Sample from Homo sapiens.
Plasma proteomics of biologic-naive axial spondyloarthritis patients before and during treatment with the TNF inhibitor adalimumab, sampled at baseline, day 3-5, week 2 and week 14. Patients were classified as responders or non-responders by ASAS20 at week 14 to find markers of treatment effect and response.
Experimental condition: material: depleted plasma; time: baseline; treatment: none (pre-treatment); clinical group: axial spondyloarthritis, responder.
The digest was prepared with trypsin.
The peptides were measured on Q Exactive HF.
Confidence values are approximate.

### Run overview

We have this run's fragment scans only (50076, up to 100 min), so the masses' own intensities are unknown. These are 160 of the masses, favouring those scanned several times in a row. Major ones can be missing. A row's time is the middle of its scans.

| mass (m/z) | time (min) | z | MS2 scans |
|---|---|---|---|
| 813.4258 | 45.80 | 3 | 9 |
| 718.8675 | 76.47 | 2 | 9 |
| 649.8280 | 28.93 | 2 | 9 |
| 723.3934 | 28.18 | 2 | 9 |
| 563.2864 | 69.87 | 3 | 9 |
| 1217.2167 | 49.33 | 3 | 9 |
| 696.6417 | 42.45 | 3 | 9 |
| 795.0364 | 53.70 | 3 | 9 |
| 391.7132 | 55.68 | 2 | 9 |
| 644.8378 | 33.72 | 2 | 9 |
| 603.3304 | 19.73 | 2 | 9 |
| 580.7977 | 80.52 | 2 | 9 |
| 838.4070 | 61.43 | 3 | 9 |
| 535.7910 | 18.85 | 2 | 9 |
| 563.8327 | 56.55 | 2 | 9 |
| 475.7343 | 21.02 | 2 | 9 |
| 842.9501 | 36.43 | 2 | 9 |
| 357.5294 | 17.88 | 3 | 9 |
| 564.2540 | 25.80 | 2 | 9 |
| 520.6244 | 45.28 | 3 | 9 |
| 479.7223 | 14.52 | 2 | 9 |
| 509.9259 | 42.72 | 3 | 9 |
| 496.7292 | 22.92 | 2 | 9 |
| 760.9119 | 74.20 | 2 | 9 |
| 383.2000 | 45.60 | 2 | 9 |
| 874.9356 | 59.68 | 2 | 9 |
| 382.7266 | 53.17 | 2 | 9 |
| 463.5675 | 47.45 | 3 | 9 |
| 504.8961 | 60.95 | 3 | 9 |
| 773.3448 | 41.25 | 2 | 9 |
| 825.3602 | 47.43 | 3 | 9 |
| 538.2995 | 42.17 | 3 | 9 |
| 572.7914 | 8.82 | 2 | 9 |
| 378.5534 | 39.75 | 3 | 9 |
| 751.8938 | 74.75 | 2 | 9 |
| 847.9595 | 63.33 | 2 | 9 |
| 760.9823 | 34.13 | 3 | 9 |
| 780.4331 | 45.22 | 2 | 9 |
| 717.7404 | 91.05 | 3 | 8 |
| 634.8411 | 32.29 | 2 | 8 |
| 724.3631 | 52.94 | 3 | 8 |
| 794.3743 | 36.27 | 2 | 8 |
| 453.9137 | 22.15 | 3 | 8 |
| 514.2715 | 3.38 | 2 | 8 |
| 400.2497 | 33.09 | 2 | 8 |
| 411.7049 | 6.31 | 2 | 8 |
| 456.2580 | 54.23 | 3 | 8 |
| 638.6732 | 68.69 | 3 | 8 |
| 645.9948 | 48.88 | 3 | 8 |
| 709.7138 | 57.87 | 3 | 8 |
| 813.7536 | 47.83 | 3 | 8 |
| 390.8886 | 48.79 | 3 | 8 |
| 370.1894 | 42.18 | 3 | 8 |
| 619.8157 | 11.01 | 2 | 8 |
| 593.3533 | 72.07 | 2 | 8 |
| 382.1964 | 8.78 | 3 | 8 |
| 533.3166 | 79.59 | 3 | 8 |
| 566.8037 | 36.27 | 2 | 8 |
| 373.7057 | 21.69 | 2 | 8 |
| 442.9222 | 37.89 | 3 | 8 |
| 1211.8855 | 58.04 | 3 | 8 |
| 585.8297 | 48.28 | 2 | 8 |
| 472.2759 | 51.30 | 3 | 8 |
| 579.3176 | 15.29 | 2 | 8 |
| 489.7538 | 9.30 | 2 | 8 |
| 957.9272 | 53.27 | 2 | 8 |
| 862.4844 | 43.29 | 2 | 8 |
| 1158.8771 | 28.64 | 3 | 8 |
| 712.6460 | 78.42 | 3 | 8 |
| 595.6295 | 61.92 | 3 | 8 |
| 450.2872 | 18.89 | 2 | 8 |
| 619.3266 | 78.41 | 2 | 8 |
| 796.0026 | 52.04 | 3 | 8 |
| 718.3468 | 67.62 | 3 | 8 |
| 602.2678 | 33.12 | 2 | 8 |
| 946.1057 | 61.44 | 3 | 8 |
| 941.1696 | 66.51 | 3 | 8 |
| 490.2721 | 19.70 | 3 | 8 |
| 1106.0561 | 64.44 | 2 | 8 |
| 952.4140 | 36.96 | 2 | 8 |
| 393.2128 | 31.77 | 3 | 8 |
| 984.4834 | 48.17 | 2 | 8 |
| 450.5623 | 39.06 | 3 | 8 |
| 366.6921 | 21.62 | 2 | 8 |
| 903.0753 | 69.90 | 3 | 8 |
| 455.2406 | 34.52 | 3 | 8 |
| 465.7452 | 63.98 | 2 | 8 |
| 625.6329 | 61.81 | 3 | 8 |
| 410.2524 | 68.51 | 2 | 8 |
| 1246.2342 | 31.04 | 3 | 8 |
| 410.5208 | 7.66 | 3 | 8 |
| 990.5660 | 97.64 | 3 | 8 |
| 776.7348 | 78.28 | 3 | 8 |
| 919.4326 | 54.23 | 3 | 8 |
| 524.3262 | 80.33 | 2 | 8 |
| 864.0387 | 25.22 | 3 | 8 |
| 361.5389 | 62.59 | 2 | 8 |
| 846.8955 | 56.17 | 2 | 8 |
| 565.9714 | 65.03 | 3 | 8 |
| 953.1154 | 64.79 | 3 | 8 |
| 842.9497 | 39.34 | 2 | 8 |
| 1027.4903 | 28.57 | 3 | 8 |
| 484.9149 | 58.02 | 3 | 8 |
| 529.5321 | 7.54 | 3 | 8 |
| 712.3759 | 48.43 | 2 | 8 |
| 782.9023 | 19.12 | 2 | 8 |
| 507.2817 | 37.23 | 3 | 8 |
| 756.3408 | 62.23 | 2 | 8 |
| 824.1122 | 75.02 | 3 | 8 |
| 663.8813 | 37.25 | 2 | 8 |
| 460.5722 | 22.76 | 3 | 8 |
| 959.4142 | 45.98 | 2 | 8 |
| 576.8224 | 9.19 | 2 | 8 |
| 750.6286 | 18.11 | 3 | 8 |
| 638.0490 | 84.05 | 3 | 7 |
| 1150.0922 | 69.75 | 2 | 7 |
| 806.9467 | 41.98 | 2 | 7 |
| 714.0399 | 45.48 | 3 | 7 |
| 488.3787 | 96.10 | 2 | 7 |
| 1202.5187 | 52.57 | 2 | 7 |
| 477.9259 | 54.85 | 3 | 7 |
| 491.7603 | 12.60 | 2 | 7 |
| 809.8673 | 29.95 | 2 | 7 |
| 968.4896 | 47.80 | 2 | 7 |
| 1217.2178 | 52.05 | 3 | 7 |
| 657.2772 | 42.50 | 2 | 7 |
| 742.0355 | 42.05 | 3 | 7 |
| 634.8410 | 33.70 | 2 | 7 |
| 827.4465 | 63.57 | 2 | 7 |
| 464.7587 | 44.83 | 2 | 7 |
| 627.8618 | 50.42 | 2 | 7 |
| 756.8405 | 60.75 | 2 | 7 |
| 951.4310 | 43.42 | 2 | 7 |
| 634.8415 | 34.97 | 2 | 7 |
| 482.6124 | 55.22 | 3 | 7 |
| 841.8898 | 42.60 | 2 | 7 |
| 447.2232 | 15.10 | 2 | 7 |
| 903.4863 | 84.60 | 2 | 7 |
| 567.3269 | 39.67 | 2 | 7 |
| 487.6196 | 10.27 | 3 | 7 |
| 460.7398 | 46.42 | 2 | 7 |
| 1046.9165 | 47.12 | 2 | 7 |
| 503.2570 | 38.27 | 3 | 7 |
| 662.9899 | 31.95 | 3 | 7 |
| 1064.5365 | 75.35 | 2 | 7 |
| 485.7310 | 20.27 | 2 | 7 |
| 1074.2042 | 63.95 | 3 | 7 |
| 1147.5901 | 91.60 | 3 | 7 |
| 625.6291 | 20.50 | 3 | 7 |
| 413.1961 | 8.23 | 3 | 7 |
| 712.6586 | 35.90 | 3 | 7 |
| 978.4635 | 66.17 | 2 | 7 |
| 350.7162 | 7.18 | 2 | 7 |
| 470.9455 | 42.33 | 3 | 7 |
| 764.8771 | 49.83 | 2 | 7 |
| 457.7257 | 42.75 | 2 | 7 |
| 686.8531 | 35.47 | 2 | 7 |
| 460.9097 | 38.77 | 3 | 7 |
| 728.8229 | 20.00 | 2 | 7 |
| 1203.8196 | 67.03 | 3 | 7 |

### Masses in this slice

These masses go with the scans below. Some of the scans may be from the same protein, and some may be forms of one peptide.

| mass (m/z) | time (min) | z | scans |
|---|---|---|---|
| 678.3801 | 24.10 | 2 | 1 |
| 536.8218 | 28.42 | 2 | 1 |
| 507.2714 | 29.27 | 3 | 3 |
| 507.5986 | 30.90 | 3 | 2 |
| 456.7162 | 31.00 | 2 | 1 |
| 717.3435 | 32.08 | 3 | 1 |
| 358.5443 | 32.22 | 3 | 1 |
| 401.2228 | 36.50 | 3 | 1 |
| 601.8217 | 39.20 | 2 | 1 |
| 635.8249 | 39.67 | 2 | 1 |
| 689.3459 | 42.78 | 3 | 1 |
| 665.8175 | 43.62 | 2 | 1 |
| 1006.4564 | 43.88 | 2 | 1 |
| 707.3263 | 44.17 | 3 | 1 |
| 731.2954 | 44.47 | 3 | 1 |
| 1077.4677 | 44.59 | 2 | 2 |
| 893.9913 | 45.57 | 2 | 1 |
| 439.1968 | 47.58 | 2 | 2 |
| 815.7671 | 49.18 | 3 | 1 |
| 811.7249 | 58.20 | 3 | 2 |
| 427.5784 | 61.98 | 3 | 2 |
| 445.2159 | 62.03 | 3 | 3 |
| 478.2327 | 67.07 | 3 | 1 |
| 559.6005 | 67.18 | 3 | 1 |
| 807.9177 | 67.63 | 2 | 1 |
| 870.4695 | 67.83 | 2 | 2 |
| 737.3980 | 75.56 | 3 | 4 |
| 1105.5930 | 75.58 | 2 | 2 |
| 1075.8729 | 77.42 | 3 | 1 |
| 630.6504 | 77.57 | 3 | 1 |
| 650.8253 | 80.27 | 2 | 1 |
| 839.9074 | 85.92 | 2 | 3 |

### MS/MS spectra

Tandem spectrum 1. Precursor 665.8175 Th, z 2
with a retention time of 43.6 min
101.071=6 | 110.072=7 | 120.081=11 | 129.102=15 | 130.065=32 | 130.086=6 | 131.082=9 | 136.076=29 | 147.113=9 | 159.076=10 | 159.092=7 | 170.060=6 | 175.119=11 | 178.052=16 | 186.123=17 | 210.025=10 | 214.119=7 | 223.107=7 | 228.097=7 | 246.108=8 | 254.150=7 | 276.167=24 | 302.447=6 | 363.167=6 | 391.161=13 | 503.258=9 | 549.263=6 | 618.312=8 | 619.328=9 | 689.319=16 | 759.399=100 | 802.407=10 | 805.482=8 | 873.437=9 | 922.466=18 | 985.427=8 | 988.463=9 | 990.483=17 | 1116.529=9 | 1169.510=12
Interpretation: SASYYPLTGDTR
Confidence: secure, 99%
Source protein: Apolipoprotein B-100 (APOB, P04114)
Peak assignments:
175.119 → y1+
276.167 → y2+
549.263 → y5+
759.399 → y7+
922.466 → y8+
159.076 → b2+
246.108 → b3+
228.097 → b3-H2O+
391.161 → b4-H2O+
131.082 → a2+
136.076 → Y immonium

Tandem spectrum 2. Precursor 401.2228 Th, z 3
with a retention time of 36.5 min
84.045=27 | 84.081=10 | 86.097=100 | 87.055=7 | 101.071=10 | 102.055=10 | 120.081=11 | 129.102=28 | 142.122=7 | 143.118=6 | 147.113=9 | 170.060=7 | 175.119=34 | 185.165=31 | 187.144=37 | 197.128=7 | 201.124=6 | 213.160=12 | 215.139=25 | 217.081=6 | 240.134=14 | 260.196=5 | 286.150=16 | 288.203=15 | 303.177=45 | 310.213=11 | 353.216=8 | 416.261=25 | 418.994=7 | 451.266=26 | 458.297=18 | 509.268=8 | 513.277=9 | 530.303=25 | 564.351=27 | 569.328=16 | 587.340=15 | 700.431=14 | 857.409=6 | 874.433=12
Interpretation: LTISEQNIQR
Confidence: secure, 99%
Source protein: Apolipoprotein B-100 (APOB, P04114)
Peak assignments:
175.119 → y1+
303.177 → y2+
416.261 → y3+
530.303 → y4+
874.433 → y7+
215.139 → b2+
286.150 → y2-NH3+
513.277 → y4-NH3+
857.409 → y7-NH3+
197.128 → b2-H2O+
310.213 → b3-H2O+
187.144 → a2+
201.124 → IS internal
217.081 → SE internal
84.045 → E-H2O immonium
86.097 → L/I immonium
87.055 → N immonium
101.071 → Q immonium
102.055 → E immonium

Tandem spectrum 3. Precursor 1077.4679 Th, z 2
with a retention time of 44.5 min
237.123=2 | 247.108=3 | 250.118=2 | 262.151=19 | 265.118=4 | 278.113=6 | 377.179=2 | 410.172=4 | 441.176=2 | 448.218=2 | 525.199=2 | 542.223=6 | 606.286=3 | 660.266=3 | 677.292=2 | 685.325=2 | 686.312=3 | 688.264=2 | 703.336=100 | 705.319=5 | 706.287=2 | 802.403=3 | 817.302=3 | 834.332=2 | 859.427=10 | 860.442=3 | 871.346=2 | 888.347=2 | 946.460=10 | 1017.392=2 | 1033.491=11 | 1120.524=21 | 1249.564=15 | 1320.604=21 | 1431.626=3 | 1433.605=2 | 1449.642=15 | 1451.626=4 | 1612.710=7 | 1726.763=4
Interpretation: YTYNYEAESSSGVPGTADSR
Confidence: secure, 99%
Source protein: Apolipoprotein B-100 (APOB, P04114)
Peak assignments:
262.151 → y2+
377.179 → y3+
448.218 → y4+
606.286 → y6+
703.336 → y7+
802.403 → y8+
859.427 → y9+
946.460 → y10+
1033.491 → y11+
1120.524 → y12+
1249.564 → y13+
1320.604 → y14+
1449.642 → y15+
1612.710 → y16+
1726.763 → y17+
265.118 → b2+
542.223 → b4+
834.332 → b6+
685.325 → y7-H2O+
686.312 → y7-NH3+
1431.626 → y15-H2O+
247.108 → b2-H2O+
410.172 → b3-H2O+
525.199 → b4-NH3+
688.264 → b5-NH3+
817.302 → b6-NH3+
888.347 → b7-NH3+
1017.392 → b8-NH3+
237.123 → a2+
250.118 → YN-CO internal
278.113 → YN internal
441.176 → YNY internal

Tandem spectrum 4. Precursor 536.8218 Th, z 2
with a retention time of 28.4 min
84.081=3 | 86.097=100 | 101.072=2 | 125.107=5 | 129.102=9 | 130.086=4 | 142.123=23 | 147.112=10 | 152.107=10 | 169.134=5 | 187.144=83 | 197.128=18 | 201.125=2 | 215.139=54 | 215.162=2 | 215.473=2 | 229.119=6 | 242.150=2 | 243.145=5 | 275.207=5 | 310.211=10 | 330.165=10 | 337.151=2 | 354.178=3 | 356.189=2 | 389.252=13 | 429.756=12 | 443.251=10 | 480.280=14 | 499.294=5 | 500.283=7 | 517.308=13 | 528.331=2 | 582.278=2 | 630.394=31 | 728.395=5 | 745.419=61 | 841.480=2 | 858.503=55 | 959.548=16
Interpretation: LTLDIQNKK
Confidence: secure, 99%
Source protein: Apolipoprotein B-100 (APOB, P04114)
Peak assignments:
147.112 → y1+
275.207 → y2+
389.252 → y3+
517.308 → y4+
630.394 → y5+
745.419 → y6+
858.503 → y7+
429.756 → y7++
959.548 → y8+
480.280 → y8++
215.139 → b2+
443.251 → b4+
129.102 → y1-H2O+
130.086 → y1-NH3+
500.283 → y4-NH3+
728.395 → y6-NH3+
841.480 → y7-NH3+
197.128 → b2-H2O+
310.211 → b3-H2O+
187.144 → a2+
201.125 → LD-CO internal
229.119 → LD internal
242.150 → IQ internal
243.145 → NK internal
330.165 → TLD internal
84.081 → K-NH3 immonium
86.097 → L/I immonium
101.072 → Q immonium

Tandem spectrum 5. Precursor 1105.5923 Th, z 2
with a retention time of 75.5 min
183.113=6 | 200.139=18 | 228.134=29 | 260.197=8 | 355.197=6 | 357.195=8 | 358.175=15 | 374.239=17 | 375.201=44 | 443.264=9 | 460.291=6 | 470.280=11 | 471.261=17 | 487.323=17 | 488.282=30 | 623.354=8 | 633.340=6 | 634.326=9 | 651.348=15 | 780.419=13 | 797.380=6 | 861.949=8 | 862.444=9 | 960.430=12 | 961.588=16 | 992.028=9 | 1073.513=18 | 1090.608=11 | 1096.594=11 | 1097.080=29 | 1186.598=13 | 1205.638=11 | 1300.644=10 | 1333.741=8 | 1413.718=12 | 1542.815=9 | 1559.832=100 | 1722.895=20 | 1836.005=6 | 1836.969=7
Interpretation: QVFLYPEKDEPTYILNIK
Confidence: secure, 99%
Source protein: Apolipoprotein B-100 (APOB, P04114)
Peak assignments:
260.197 → y2+
374.239 → y3+
487.323 → y4+
961.588 → y8+
1090.608 → y9+
1205.638 → y10+
1333.741 → y11+
1559.832 → y13+
780.419 → y13++
1722.895 → y14+
861.949 → y14++
1836.005 → y15+
992.028 → y16++
228.134 → b2+
375.201 → b3+
488.282 → b4+
651.348 → b5+
862.444 → b14++
1836.969 → b15+
1542.815 → y13-NH3+
357.195 → b3-H2O+
358.175 → b3-NH3+
470.280 → b4-H2O+
471.261 → b4-NH3+
633.340 → b5-H2O+
634.326 → b5-NH3+
797.380 → b13-NH3++
200.139 → a2+
460.291 → a4+
623.354 → a5+
1096.594 → precursor-H2O++
1097.080 → precursor-NH3++
355.197 → PEK internal

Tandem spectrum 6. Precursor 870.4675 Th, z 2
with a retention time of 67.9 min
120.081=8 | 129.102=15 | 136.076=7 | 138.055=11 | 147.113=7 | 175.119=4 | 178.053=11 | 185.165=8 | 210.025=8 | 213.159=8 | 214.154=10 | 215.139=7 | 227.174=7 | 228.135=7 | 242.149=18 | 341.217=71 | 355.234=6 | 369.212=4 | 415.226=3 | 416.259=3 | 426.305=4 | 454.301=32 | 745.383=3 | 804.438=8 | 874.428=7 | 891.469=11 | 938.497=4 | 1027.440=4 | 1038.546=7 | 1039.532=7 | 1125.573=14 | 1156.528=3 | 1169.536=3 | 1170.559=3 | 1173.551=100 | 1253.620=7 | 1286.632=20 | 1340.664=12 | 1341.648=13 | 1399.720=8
Interpretation: IVQILPW[+15.9949]EQNEQVK
Confidence: favoured, 70%
Not ruled out: IVQILP[+15.9949]WEQNEQVK (outside chance, 5%)
Source protein: Apolipoprotein B-100 (APOB, P04114), if the peptide is right
Peak assignments under the best match:
147.113 → y1+
745.383 → y6+
874.428 → y7+
1173.551 → y9+
1286.632 → y10+
1399.720 → y11+
213.159 → b2+
341.217 → b3+
454.301 → b4+
129.102 → y1-H2O+
1156.528 → y9-NH3+
185.165 → a2+
426.305 → a4+
214.154 → QI-CO internal
227.174 → IL internal
228.135 → VQ internal
242.149 → QI internal
355.234 → QIL internal

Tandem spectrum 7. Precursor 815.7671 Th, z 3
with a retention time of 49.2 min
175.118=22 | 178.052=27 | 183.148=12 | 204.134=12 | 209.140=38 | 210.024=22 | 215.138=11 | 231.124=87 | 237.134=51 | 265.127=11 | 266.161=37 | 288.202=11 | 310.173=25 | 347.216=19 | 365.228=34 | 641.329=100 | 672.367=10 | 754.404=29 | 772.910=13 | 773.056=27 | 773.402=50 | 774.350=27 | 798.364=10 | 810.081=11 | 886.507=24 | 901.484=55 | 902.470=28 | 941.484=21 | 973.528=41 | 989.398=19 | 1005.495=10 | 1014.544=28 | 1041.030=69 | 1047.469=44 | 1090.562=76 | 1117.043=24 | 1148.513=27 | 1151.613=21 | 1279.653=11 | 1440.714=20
Interpretation: KHVAEAIC[+57.0215]KEQHLFLPFSYK
Confidence: probable, 90%
Source protein: Apolipoprotein B-100 (APOB, P04114)
Peak assignments:
310.173 → y2+
641.329 → y5+
754.404 → y6+
901.484 → y7+
1151.613 → y9+
1005.495 → y16++
1041.030 → y17++
1090.562 → y18++
266.161 → b2+
365.228 → b3+
772.910 → b13++
347.216 → b3-H2O+
810.081 → precursor-NH3+++
209.140 → HV-CO internal
237.134 → HV internal

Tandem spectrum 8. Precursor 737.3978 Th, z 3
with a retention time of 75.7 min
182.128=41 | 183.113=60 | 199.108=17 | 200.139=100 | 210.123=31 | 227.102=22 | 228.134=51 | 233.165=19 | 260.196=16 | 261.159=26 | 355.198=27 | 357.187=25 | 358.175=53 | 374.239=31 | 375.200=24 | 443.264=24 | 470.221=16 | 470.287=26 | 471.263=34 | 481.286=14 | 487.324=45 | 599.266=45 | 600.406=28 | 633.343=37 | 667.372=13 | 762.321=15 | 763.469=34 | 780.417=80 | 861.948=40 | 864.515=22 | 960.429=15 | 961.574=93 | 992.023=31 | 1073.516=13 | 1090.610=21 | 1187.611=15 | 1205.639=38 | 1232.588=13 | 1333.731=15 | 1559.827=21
Same neutral mass as scan 5, in a different charge state and at about the same time. The peaks in common include scan 5's y8+, y9+, y10+, y11+, y13+, y13++, y14++ and y16++.
Interpretation: QVFLYPEKDEPTYILNIK
Confidence: secure, 99%
Source protein: Apolipoprotein B-100 (APOB, P04114)
Peak assignments:
260.196 → y2+
374.239 → y3+
487.324 → y4+
600.406 → y5+
763.469 → y6+
864.515 → y7+
961.574 → y8+
481.286 → y8++
1090.610 → y9+
1205.639 → y10+
1333.731 → y11+
667.372 → y11++
1559.827 → y13+
780.417 → y13++
861.948 → y14++
992.023 → y16++
228.134 → b2+
375.200 → b3+
210.123 → b2-H2O+
357.187 → b3-H2O+
358.175 → b3-NH3+
471.263 → b4-NH3+
633.343 → b5-H2O+
1232.588 → b10-NH3+
200.139 → a2+
199.108 → PT internal
227.102 → PE internal
233.165 → FL-CO internal
261.159 → FL internal
355.198 → PEK internal
470.221 → PEKD internal
599.266 → PEKDE internal

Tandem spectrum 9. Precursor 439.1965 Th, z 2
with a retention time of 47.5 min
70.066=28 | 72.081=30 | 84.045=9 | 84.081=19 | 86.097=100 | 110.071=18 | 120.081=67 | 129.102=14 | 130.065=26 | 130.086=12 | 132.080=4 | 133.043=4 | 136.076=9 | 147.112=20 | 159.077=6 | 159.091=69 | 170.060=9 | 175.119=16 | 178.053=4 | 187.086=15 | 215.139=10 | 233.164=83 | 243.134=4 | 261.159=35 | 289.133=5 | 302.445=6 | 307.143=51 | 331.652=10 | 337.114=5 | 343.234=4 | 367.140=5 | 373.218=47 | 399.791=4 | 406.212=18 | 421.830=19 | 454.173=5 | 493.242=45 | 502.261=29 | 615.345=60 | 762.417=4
Interpretation: [-17.0265]-QSWSVC[+57.0215]K
Confidence: secure, 99%
Source protein: Apolipoprotein B-100 (APOB, P04114)
Peak assignments:
147.112 → y1+
307.143 → y2+
406.212 → y3+
493.242 → y4+
129.102 → y1-H2O+
130.086 → y1-NH3+
289.133 → y2-H2O+
331.652 → y5-NH3++
367.140 → b3-H2O+
454.173 → b4-H2O+
84.045 → a1+
72.081 → V immonium
84.081 → K-NH3 immonium
133.043 → C(cam) immonium
159.091 → W immonium

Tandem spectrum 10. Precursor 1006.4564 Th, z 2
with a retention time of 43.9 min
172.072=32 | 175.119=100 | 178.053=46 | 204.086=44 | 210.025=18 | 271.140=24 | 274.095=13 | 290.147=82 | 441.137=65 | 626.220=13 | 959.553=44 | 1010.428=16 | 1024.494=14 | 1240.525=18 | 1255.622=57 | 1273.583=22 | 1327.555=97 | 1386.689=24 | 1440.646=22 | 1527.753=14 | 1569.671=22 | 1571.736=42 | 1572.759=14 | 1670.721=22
Interpretation: GNVATEISTERDLGQC[+47.9847]DR
Confidence: probable, 85%
Source protein: Apolipoprotein B-100 (APOB, P04114)
Peak assignments:
175.119 → y1+
290.147 → y2+
441.137 → y3+
626.220 → y5+
1010.428 → y8+
1240.525 → y10+
1327.555 → y11+
1440.646 → y12+
1569.671 → y13+
1670.721 → y14+
172.072 → b2+
271.140 → b3+
1273.583 → b12+
1386.689 → b13+
1571.736 → b15+

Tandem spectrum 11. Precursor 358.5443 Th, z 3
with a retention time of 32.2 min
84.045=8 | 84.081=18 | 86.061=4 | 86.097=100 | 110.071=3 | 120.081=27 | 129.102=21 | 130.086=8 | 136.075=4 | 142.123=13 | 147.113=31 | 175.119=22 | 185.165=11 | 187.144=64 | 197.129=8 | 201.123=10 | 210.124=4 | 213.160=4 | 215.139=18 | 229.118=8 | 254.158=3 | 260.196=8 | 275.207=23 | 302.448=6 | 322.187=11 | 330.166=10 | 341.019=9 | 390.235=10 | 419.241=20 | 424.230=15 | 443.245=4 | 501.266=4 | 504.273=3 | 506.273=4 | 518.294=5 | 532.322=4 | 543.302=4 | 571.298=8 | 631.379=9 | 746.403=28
Compared with scan 4, the neutral mass is about 0.98 Da heavier. The peaks in common include that scan's b2+, b4+, y1+ and y2+. Moved by the same mass: that scan's y3+ to 390.235, y4+ to 518.294, y5+ to 631.379, y6+ to 746.403.
Interpretation: LTLDIQN[+0.9840]KK
Confidence: secure, 98%
Source protein: Apolipoprotein B-100 (APOB, P04114)
Peak assignments:
147.113 → y1+
275.207 → y2+
390.235 → y3+
518.294 → y4+
631.379 → y5+
746.403 → y6+
215.139 → b2+
443.245 → b4+
129.102 → y1-H2O+
130.086 → y1-NH3+
501.266 → y4-NH3+
197.129 → b2-H2O+
187.144 → a2+
201.123 → LD-CO internal
229.118 → LD internal
330.166 → TLD internal
84.045 → Q-NH3 immonium
84.081 → K-NH3 immonium
86.097 → L/I immonium

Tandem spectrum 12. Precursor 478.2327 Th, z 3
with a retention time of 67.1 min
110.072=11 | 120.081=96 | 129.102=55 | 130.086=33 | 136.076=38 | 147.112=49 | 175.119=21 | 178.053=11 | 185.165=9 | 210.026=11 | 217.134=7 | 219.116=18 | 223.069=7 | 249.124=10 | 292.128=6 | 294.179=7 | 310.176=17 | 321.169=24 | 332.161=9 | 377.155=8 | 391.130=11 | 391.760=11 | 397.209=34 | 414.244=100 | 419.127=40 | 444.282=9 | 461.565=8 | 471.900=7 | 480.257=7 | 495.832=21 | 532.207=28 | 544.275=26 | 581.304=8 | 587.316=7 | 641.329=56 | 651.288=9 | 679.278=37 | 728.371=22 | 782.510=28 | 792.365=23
Interpretation: EQHLFLPFSYK plus an aluminium ion in place of three protons (+23.958 Da), site not determined
Confidence: probable, 90%
Source protein: Apolipoprotein B-100 (APOB, P04114)
Peak assignments:
147.112 → y1+
310.176 → y2+
397.209 → y3+
544.275 → y4+
641.329 → y5+
321.169 → y5++
419.127 → b3+
532.207 → b4+
679.278 → b5+
792.365 → b6+
129.102 → y1-H2O+
130.086 → y1-NH3+
391.130 → a3+
332.161 → PFS internal
110.072 → H immonium
120.081 → F immonium
136.076 → Y immonium

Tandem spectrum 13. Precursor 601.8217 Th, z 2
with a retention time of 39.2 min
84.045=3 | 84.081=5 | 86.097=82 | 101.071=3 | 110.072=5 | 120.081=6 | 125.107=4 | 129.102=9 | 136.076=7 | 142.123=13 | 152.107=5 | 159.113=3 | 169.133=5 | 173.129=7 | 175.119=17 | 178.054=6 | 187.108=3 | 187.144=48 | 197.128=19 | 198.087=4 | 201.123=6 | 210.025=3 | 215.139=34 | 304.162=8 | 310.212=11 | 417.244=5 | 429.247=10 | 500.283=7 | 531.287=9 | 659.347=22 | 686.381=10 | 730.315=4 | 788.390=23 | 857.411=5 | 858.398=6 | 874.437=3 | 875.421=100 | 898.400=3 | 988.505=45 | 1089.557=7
Against scan 2, the neutral mass is about 0.98 Da heavier. Recurring here: that scan's b2+ and y1+. Shifted by that mass: that scan's y2+ to 304.162, y3+ to 417.244, y4+ to 531.287, y7+ to 875.421.
Interpretation: LTISEQNIQ[+0.9840]R
Confidence: secure, 99%
Source protein: Apolipoprotein B-100 (APOB, P04114)
Peak assignments:
175.119 → y1+
304.162 → y2+
417.244 → y3+
531.287 → y4+
659.347 → y5+
788.390 → y6+
875.421 → y7+
988.505 → y8+
1089.557 → y9+
215.139 → b2+
857.411 → y7-H2O+
858.398 → y7-NH3+
197.128 → b2-H2O+
310.212 → b3-H2O+
187.144 → a2+
173.129 → IS-CO internal
201.123 → IS internal
84.045 → E-H2O immonium
86.097 → L/I immonium
101.071 → Q immonium

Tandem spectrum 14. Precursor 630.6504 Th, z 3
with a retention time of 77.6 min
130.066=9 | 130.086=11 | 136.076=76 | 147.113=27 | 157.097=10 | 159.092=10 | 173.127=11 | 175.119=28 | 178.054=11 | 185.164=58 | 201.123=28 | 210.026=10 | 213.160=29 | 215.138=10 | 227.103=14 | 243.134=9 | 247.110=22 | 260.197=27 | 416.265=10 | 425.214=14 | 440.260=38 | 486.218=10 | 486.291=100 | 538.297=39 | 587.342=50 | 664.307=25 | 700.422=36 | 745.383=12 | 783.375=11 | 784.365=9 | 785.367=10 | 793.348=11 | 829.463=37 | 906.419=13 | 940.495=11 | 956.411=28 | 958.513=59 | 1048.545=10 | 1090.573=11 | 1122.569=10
Interpretation: VIGNMGQTMEQ[+0.9840]LTPELK
Confidence: secure, 99%
Source protein: Apolipoprotein B-100 (APOB, P04114)
Peak assignments:
147.113 → y1+
260.197 → y2+
486.291 → y4+
587.342 → y5+
700.422 → y6+
829.463 → y7+
958.513 → y8+
213.160 → b2+
130.086 → y1-NH3+
940.495 → y8-H2O+
783.375 → b8-H2O+
784.365 → b8-NH3+
185.164 → a2+
215.138 → LT internal
227.103 → PE internal
243.134 → Q[+0.9840]L internal

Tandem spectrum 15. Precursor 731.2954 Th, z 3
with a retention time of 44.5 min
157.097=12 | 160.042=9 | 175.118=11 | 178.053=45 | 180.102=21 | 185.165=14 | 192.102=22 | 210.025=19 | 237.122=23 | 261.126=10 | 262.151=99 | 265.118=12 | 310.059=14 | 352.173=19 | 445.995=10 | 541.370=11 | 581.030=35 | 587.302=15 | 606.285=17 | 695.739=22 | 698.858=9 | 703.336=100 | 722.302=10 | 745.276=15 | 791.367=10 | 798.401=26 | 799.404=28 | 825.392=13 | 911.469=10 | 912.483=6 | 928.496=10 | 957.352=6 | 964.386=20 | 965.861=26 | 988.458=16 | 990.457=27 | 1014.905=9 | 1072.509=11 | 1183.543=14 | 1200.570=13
Interpretation: YTYNYEAESSSGVPGTADSR and a calcium ion in place of two protons (+37.947 Da), position not fixed by the fragments
Confidence: uncertain, 40%
Source protein: Apolipoprotein B-100 (APOB, P04114), if the peptide is right
Peak assignments:
175.118 → y1+
262.151 → y2+
606.285 → y6+
703.336 → y7+
352.173 → y7++
964.386 → y18++
1014.905 → y19++
265.118 → b2+
237.122 → a2+

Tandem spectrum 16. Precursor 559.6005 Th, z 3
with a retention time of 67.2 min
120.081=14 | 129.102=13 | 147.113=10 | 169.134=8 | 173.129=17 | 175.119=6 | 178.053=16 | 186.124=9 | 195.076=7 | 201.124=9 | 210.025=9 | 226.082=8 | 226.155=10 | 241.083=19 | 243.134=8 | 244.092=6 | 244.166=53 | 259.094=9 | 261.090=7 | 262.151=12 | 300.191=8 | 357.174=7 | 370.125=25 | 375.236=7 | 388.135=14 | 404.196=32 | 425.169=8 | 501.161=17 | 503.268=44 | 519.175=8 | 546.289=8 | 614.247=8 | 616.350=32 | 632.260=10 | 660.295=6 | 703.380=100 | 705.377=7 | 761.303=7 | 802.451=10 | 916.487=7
Interpretation: EEEMLENVSLVC[+57.0215]PK
Confidence: secure, 99%
Source protein: Apolipoprotein B-100 (APOB, P04114)
Peak assignments:
147.113 → y1+
244.166 → y2+
404.196 → y3+
503.268 → y4+
616.350 → y5+
703.380 → y6+
802.451 → y7+
916.487 → y8+
259.094 → b2+
388.135 → b3+
519.175 → b4+
632.260 → b5+
761.303 → b6+
129.102 → y1-H2O+
226.155 → y2-H2O+
241.083 → b2-H2O+
370.125 → b3-H2O+
501.161 → b4-H2O+
614.247 → b5-H2O+
173.129 → SL-CO internal
201.124 → SL internal
226.082 → EN-H2O internal
243.134 → LE internal
244.092 → EN internal
261.090 → EM internal
300.191 → VSL internal
357.174 → LEN internal

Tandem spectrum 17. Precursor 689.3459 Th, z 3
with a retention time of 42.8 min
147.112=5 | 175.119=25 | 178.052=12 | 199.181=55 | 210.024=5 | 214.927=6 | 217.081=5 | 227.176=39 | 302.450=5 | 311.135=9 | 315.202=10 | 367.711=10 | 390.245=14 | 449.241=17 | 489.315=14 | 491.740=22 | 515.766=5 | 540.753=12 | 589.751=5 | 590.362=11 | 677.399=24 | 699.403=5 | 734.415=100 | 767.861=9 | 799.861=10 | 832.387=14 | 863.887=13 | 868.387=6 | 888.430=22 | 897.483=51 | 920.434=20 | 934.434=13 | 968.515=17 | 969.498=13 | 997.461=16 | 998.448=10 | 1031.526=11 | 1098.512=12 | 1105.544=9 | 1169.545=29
Interpretation: LLLQM[+15.9949]DSSATAYGSTVSKR + a sodium ion in place of a proton (+21.982 Da) (site open)
Confidence: probable, 90%
Source protein: Apolipoprotein B-100 (APOB, P04114)
Peak assignments:
175.119 → y1+
390.245 → y3+
489.315 → y4+
590.362 → y5+
677.399 → y6+
734.415 → y7+
367.711 → y7++
897.483 → y8+
449.241 → y8++
968.515 → y9+
799.861 → y15++
863.887 → y16++
920.434 → y17++
227.176 → b2+
997.461 → b9+
1098.512 → b10+
1169.545 → b11+
767.861 → y15-CH4SO++
888.430 → y17-CH4SO++
1105.544 → b11-CH4SO+
199.181 → a2+
315.202 → VSK internal

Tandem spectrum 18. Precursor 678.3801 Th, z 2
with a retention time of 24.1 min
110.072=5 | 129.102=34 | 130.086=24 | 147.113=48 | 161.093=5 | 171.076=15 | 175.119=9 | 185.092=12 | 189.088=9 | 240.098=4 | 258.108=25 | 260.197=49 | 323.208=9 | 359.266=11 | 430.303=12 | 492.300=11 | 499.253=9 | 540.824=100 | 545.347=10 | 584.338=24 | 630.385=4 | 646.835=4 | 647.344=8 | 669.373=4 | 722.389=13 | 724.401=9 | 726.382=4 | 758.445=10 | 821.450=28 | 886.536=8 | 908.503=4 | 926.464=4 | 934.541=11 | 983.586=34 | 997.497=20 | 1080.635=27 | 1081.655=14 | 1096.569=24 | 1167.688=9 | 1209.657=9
Interpretation: STSPPKQAEAVLK
Confidence: secure, 99%
Source protein: Apolipoprotein B-100 (APOB, P04114)
Peak assignments:
147.113 → y1+
260.197 → y2+
359.266 → y3+
430.303 → y4+
630.385 → y6+
758.445 → y7+
886.536 → y8+
983.586 → y9+
492.300 → y9++
1080.635 → y10+
540.824 → y10++
1167.688 → y11+
584.338 → y11++
189.088 → b2+
726.382 → b7+
926.464 → b9+
997.497 → b10+
499.253 → b10++
1096.569 → b11+
1209.657 → b12+
129.102 → y1-H2O+
130.086 → y1-NH3+
171.076 → b2-H2O+
258.108 → b3-H2O+
161.093 → a2+
669.373 → precursor-H2O++
185.092 → SP internal
323.208 → PPK internal

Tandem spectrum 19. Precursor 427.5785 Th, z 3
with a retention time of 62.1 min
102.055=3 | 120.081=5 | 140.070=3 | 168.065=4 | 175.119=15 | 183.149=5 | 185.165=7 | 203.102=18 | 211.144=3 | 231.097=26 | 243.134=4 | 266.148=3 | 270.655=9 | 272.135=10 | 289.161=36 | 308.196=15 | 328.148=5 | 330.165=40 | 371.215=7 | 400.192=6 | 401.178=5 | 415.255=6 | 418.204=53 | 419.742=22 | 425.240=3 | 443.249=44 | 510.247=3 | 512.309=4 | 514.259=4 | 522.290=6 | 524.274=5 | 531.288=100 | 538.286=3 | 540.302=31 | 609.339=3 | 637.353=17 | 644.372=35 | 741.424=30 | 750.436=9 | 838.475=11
Interpretation: TEVIPPLIENR
Confidence: secure, 99%
Source protein: Apolipoprotein B-100 (APOB, P04114)
Peak assignments:
175.119 → y1+
289.161 → y2+
418.204 → y3+
531.288 → y4+
266.148 → y4++
644.372 → y5+
741.424 → y6+
371.215 → y6++
838.475 → y7+
419.742 → y7++
231.097 → b2+
330.165 → b3+
443.249 → b4+
540.302 → b5+
637.353 → b6+
750.436 → b7+
272.135 → y2-NH3+
400.192 → y3-H2O+
401.178 → y3-NH3+
514.259 → y4-NH3+
425.240 → b4-H2O+
522.290 → b5-H2O+
203.102 → a2+
415.255 → a4+
512.309 → a5+
183.149 → IP-CO internal
211.144 → IP internal
243.134 → IE internal
308.196 → IPP internal
102.055 → E immonium

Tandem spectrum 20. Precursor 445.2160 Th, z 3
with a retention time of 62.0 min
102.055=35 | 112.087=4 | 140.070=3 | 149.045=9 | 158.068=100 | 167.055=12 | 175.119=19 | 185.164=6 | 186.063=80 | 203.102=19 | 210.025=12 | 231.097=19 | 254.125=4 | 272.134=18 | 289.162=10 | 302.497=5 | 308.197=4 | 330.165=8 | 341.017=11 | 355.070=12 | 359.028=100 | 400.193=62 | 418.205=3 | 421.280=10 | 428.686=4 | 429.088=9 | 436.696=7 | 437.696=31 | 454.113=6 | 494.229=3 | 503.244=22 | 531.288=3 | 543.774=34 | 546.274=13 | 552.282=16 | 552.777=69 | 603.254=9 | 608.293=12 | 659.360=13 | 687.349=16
Interpretation: not identified

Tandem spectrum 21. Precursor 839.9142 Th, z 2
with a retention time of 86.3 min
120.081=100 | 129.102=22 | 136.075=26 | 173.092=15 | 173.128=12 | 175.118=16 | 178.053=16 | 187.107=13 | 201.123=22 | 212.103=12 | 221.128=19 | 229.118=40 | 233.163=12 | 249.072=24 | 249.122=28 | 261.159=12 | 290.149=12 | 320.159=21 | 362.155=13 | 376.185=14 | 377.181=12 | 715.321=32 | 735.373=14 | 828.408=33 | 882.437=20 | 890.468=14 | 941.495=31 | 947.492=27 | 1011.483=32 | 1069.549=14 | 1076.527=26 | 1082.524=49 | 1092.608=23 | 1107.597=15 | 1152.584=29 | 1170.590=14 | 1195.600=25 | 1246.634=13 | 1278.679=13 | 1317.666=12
Interpretation: DKDQEVLLQTFLDD
Confidence: secure, 99%
Source protein: Apolipoprotein B-100 (APOB, P04114)
Peak assignments:
249.072 → y2+
362.155 → y3+
715.321 → b6+
828.408 → b7+
941.495 → b8+
1069.549 → b9+
1170.590 → b10+
1317.666 → b11+
1152.584 → b10-H2O+
376.185 → FLD internal
377.181 → QTF internal
120.081 → F immonium

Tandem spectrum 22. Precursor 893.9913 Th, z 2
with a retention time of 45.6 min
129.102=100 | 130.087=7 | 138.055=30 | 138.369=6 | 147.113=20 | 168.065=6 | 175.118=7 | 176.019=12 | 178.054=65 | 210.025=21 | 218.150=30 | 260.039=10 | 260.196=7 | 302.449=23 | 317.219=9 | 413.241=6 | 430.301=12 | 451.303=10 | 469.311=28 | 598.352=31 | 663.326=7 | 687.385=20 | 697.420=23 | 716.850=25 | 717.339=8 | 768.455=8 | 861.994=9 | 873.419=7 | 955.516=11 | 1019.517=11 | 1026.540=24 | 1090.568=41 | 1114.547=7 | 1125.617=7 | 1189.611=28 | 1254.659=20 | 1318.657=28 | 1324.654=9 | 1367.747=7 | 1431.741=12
Interpretation: AGVKLEVANM[+15.9949]QAELVAK
Confidence: secure, 99%
Source protein: Apolipoprotein B-100 (APOB, P04114)
Peak assignments:
147.113 → y1+
218.150 → y2+
317.219 → y3+
430.301 → y4+
1019.517 → y9+
1090.568 → y10+
1189.611 → y11+
1318.657 → y12+
1431.741 → y13+
469.311 → b5+
598.352 → b6+
697.420 → b7+
768.455 → b8+
129.102 → y1-H2O+
130.087 → y1-NH3+
955.516 → y9-CH4SO+
1125.617 → y11-CH4SO+
1254.659 → y12-CH4SO+
1367.747 → y13-CH4SO+
451.303 → b5-H2O+

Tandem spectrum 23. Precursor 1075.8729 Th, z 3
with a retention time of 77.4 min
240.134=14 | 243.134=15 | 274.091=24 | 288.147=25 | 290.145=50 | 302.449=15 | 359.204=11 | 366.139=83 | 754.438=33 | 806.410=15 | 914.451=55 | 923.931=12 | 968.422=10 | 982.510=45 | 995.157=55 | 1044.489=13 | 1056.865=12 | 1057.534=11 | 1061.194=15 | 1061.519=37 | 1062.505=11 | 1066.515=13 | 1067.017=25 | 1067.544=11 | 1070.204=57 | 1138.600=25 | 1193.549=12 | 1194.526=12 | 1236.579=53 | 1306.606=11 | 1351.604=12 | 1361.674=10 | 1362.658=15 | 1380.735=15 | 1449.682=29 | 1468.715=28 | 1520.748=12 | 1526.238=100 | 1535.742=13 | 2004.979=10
Interpretation: LELELRPTGEIEQYSVSATYELQ[+0.9840]REDR
Confidence: favoured, 80%
Not ruled out: LELELRPTGEIEQ[+0.9840]YSVSATYELQREDR (outside chance, 5%)
Source protein: Apolipoprotein B-100 (APOB, P04114)
Peak assignments under the best match:
290.145 → y2+
288.147 → y4++
1044.489 → y17++
1236.579 → y21++
995.157 → y25+++
243.134 → b2+
754.438 → b6+
1138.600 → b10+
1380.735 → b12+
1468.715 → b25++
1526.238 → b26++
1193.549 → y9-NH3+
1351.604 → y11-NH3+
1449.682 → y12-H2O+
1362.658 → y23-NH3++
1070.204 → precursor-NH3+++

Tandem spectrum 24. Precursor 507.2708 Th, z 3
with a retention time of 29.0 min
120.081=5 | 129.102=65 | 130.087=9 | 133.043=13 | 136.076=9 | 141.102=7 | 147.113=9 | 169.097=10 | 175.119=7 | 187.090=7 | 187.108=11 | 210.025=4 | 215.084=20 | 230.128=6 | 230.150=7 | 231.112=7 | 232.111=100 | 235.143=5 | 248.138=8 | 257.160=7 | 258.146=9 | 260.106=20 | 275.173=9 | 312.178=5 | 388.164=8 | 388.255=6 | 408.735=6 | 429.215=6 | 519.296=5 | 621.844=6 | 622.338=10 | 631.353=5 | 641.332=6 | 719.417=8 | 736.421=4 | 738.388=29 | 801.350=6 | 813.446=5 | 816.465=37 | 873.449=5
Interpretation: C[+57.0215]VQSTKPSLMIQK
Confidence: secure, 99%
Source protein: Apolipoprotein B-100 (APOB, P04114)
Peak assignments:
147.113 → y1+
275.173 → y2+
388.255 → y3+
519.296 → y4+
719.417 → y6+
816.465 → y7+
408.735 → y7++
260.106 → b2+
388.164 → b3+
129.102 → y1-H2O+
130.087 → y1-NH3+
257.160 → y2-H2O+
258.146 → y2-NH3+
621.844 → y11-H2O++
622.338 → y11-NH3++
133.043 → a1+
232.111 → a2+
230.150 → TK internal
429.215 → PSLM internal

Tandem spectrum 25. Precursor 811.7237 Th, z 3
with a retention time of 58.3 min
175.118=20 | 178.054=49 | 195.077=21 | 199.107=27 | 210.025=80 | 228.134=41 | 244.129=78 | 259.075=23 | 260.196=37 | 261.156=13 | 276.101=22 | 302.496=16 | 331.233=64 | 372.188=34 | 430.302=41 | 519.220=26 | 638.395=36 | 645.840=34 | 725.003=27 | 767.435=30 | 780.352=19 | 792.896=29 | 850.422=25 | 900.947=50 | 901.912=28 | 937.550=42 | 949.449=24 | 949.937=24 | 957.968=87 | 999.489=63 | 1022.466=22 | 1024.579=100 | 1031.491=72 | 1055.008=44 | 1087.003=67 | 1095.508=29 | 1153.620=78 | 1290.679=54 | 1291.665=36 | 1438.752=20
Interpretation: SGVQM[+15.9949]NTN[+0.9840]FFHESGLEAHVALK
Confidence: probable, 95%
Source protein: Apolipoprotein B-100 (APOB, P04114)
Peak assignments:
260.196 → y2+
331.233 → y3+
430.302 → y4+
638.395 → y6+
767.435 → y7+
937.550 → y9+
1024.579 → y10+
1153.620 → y11+
1290.679 → y12+
645.840 → y12++
850.422 → y15++
900.947 → y16++
957.968 → y17++
1031.491 → y18++
1095.508 → y19++
244.129 → b3+
372.188 → b4+
519.220 → b5+
949.449 → y17-NH3++
999.489 → y18-CH4SO++
1087.003 → y19-NH3++
228.134 → VQ internal
276.101 → QM[+15.9949] internal

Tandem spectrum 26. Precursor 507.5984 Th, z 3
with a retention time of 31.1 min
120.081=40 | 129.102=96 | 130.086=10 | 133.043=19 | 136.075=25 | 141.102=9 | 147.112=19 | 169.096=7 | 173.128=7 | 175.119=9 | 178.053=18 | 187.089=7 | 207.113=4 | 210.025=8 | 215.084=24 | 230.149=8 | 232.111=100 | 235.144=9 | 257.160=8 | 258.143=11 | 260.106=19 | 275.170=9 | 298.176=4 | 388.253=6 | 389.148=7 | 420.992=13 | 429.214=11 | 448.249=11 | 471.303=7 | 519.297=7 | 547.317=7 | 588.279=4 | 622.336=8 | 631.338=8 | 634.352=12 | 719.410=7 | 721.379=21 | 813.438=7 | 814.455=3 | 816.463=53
Relative to scan 24, this peptide measures about 0.98 Da heavier. Recurring here: that scan's b2+, y1+, y2+, y3+, y4+, y6+ and y7+. Moved by the same mass: that scan's b3+ to 389.148.
Interpretation: C[+57.0215]VQ[+0.9840]STKPSLMIQK
Confidence: secure, 98%
Source protein: Apolipoprotein B-100 (APOB, P04114)
Peak assignments:
147.112 → y1+
275.170 → y2+
388.253 → y3+
519.297 → y4+
719.410 → y6+
816.463 → y7+
631.338 → y11++
260.106 → b2+
389.148 → b3+
129.102 → y1-H2O+
130.086 → y1-NH3+
257.160 → y2-H2O+
258.143 → y2-NH3+
622.336 → y11-H2O++
133.043 → a1+
232.111 → a2+
230.149 → TK internal
298.176 → PSL internal
429.214 → PSLM internal

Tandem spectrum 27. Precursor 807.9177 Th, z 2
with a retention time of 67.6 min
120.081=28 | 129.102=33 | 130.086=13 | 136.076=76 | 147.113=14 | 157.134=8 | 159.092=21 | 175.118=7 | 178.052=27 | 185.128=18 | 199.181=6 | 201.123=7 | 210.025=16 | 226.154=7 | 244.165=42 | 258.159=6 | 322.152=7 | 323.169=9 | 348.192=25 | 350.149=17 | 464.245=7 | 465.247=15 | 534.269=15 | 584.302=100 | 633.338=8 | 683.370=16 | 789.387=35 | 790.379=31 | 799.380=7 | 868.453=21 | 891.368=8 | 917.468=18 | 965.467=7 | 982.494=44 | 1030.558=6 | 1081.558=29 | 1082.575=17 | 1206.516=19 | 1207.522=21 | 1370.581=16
Interpretation: ALYWVNGQVPD[-18.0106]GVSK
Confidence: uncertain, 60%
Not ruled out: ALYWVNGQVPDGVS[-18.0106]K (outside chance, 30%)
Source protein: Apolipoprotein B-100 (APOB, P04114)
Peak assignments under the best match:
147.113 → y1+
584.302 → y6+
683.370 → y7+
868.453 → y9+
982.494 → y10+
1081.558 → y11+
185.128 → b2+
348.192 → b3+
534.269 → b4+
633.338 → b5+
129.102 → y1-H2O+
130.086 → y1-NH3+
965.467 → y10-NH3+
157.134 → a2+
322.152 → YW-CO internal
350.149 → YW internal
136.076 → Y immonium
159.092 → W immonium

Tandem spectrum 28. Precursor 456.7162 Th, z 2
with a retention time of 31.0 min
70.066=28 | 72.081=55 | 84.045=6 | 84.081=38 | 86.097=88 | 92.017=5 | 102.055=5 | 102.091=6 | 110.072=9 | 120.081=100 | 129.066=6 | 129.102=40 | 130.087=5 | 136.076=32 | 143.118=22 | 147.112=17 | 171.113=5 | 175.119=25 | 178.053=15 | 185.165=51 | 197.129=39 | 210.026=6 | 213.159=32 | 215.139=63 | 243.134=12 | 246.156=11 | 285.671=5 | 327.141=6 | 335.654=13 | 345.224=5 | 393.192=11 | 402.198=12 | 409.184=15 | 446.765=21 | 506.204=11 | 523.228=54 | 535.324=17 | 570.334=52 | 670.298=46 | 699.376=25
Interpretation: EIFNM[+31.9898]AR
Confidence: probable, 90%
Source protein: Apolipoprotein B-100 (APOB, P04114)
Peak assignments:
175.119 → y1+
246.156 → y2+
409.184 → y3+
523.228 → y4+
670.298 → y5+
335.654 → y5++
243.134 → b2+
506.204 → y4-NH3+
327.141 → y5-NH3++
102.055 → a1+
215.139 → a2+
84.045 → E-H2O immonium
86.097 → L/I immonium
120.081 → F immonium

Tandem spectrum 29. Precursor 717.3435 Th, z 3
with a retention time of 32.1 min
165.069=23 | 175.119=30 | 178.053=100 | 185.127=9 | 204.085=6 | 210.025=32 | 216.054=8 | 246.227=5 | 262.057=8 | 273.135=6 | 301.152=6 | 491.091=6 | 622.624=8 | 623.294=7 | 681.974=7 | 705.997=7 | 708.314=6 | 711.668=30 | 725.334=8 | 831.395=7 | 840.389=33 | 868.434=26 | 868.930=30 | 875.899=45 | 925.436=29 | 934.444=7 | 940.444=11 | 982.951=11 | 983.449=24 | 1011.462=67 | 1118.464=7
Interpretation: KGN[+0.9840]VATEISTERDLGQC[+57.0215]DR
Confidence: probable, 90%
Source protein: Apolipoprotein B-100 (APOB, P04114)
Peak assignments:
175.119 → y1+
725.334 → y12++
840.389 → y14++
875.899 → y15++
925.436 → y16++
982.951 → y17++
1011.462 → y18++
301.152 → b3+
831.395 → y14-H2O++
711.668 → precursor-NH3+++
983.449 → y17++ isotope

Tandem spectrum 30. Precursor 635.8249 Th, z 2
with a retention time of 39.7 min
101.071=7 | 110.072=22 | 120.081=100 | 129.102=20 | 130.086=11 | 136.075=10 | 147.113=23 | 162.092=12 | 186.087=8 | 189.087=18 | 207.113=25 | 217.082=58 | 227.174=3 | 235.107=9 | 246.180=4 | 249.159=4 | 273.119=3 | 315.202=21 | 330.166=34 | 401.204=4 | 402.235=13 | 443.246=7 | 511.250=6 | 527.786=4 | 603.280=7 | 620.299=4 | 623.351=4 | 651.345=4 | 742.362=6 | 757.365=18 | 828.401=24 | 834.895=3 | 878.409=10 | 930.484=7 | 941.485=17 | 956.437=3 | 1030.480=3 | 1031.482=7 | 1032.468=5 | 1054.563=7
Interpretation: SEILAHW[+31.9898]SPAK
Confidence: probable, 90%
Source protein: Apolipoprotein B-100 (APOB, P04114)
Peak assignments:
147.113 → y1+
315.202 → y3+
402.235 → y4+
620.299 → y5+
757.365 → y6+
828.401 → y7+
941.485 → y8+
1054.563 → y9+
527.786 → y9++
217.082 → b2+
330.166 → b3+
443.246 → b4+
651.345 → b6+
956.437 → b8+
129.102 → y1-H2O+
130.086 → y1-NH3+
603.280 → y5-NH3+
189.087 → a2+
623.351 → a6+
227.174 → IL internal
110.072 → H immonium

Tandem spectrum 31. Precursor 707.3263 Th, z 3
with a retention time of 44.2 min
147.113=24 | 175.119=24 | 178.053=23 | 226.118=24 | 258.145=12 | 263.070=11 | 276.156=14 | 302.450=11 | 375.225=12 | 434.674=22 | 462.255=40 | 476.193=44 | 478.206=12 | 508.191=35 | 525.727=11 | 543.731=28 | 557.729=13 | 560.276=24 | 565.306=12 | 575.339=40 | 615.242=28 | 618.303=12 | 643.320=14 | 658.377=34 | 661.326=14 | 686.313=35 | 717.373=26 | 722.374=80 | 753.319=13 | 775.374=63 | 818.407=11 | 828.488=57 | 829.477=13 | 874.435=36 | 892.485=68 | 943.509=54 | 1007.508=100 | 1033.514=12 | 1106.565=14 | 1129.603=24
Interpretation: DDKHEQDM[+15.9949]VNGIM[+15.9949]LSVEK
Confidence: secure, 99%
Source protein: Apolipoprotein B-100 (APOB, P04114)
Peak assignments:
147.113 → y1+
276.156 → y2+
375.225 → y3+
462.255 → y4+
575.339 → y5+
722.374 → y6+
892.485 → y8+
753.319 → b6+
434.674 → b7++
508.191 → b8++
557.729 → b9++
258.145 → y2-H2O+
658.377 → y6-CH4SO+
828.488 → y8-CH4SO+
618.303 → y11-NH3++
478.206 → b4-H2O+

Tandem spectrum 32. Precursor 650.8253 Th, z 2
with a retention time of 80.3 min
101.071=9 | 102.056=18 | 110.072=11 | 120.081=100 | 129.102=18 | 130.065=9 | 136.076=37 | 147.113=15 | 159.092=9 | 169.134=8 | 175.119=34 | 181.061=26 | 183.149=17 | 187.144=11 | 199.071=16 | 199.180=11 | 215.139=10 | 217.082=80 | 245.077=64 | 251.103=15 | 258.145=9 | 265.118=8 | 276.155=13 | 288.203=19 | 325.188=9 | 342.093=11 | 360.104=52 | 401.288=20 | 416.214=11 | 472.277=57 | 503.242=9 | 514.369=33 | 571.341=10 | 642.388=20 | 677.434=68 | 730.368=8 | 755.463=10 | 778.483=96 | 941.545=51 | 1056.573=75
Interpretation: DEDYTYLILR
Confidence: secure, 99%
Source protein: Apolipoprotein B-100 (APOB, P04114)
Peak assignments:
175.119 → y1+
288.203 → y2+
401.288 → y3+
514.369 → y4+
677.434 → y5+
778.483 → y6+
941.545 → y7+
1056.573 → y8+
245.077 → b2+
360.104 → b3+
342.093 → b3-H2O+
217.082 → a2+
265.118 → YT internal
102.056 → E immonium
136.076 → Y immonium

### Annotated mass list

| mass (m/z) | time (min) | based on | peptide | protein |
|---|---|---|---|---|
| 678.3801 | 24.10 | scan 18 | STSPPKQAEAVLK | APOB |
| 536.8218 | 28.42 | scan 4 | LTLDIQNKK | APOB |
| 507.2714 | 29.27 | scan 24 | C[+57.0215]VQSTKPSLMIQK | APOB |
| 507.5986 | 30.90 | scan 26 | C[+57.0215]VQ[+0.9840]STKPSLMIQK | APOB |
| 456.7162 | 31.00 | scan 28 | EIFNM[+31.9898]AR | APOB |
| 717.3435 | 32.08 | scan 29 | KGN[+0.9840]VATEISTERDLGQC[+57.0215]DR | APOB |
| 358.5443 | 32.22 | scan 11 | LTLDIQN[+0.9840]KK | APOB |
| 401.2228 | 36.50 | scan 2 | LTISEQNIQR | APOB |
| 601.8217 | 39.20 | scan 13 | LTISEQNIQ[+0.9840]R | APOB |
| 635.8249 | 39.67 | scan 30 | SEILAHW[+31.9898]SPAK | APOB |
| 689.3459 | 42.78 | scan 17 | LLLQM[+15.9949]DSSATAYGSTVSKR + a sodium ion in place of a proton (+21.982 Da) (site open) | APOB |
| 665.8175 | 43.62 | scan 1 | SASYYPLTGDTR | APOB |
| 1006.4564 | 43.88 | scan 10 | GNVATEISTERDLGQC[+47.9847]DR | APOB |
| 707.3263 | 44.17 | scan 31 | DDKHEQDM[+15.9949]VNGIM[+15.9949]LSVEK | APOB |
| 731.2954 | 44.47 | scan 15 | YTYNYEAESSSGVPGTADSR with a calcium ion in place of two protons (+37.947 Da); the site is not settled (only a guess) | APOB, if the peptide is right |
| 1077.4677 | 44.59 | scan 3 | YTYNYEAESSSGVPGTADSR | APOB |
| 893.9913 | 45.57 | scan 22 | AGVKLEVANM[+15.9949]QAELVAK | APOB |
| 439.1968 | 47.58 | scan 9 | [-17.0265]-QSWSVC[+57.0215]K | APOB |
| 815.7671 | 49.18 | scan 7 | KHVAEAIC[+57.0215]KEQHLFLPFSYK | APOB |
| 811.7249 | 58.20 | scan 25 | SGVQM[+15.9949]NTN[+0.9840]FFHESGLEAHVALK | APOB |
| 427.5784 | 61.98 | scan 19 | TEVIPPLIENR | APOB |
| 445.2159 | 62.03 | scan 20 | unknown | - |
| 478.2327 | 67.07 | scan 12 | EQHLFLPFSYK with an aluminium ion in place of three protons (+23.958 Da); the site is not settled | APOB |
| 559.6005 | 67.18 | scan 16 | EEEMLENVSLVC[+57.0215]PK | APOB |
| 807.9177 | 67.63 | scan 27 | ALYWVNGQVPD[-18.0106]GVSK (site uncertain) | APOB |
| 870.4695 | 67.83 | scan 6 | IVQILPW[+15.9949]EQNEQVK (uncertain) | APOB, if the peptide is right |
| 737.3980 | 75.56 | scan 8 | QVFLYPEKDEPTYILNIK | APOB |
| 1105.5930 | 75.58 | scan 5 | QVFLYPEKDEPTYILNIK | APOB |
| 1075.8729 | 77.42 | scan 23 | LELELRPTGEIEQYSVSATYELQ[+0.9840]REDR (site uncertain) | APOB |
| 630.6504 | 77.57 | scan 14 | VIGNMGQTMEQ[+0.9840]LTPELK | APOB |
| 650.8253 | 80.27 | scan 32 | DEDYTYLILR | APOB |
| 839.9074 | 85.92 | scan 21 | DKDQEVLLQTFLDD | APOB |

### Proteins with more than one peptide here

- Scans 1, 2, 3, 4, 5, 7, 8, 9, 10, 11, 12, 13, 14, 16, 17, 18, 19, 21, 22, 23, 24, 25, 26, 27, 28, 29, 30, 31 and 32: 25 peptides of Apolipoprotein B-100 (APOB, P04114). These scans cover residues 28-41, 52-71, 140-157, 196-214, 254-273, 315-327, 335-344, 428-434, 481-507, 513-525, 538-551, 718-732, 743-760, 860-876, 897-918, 950-967, 989-1027, 1092-1100 and 1135-1164 of its 4563 residues. Scans 6 and 15 may belong here too.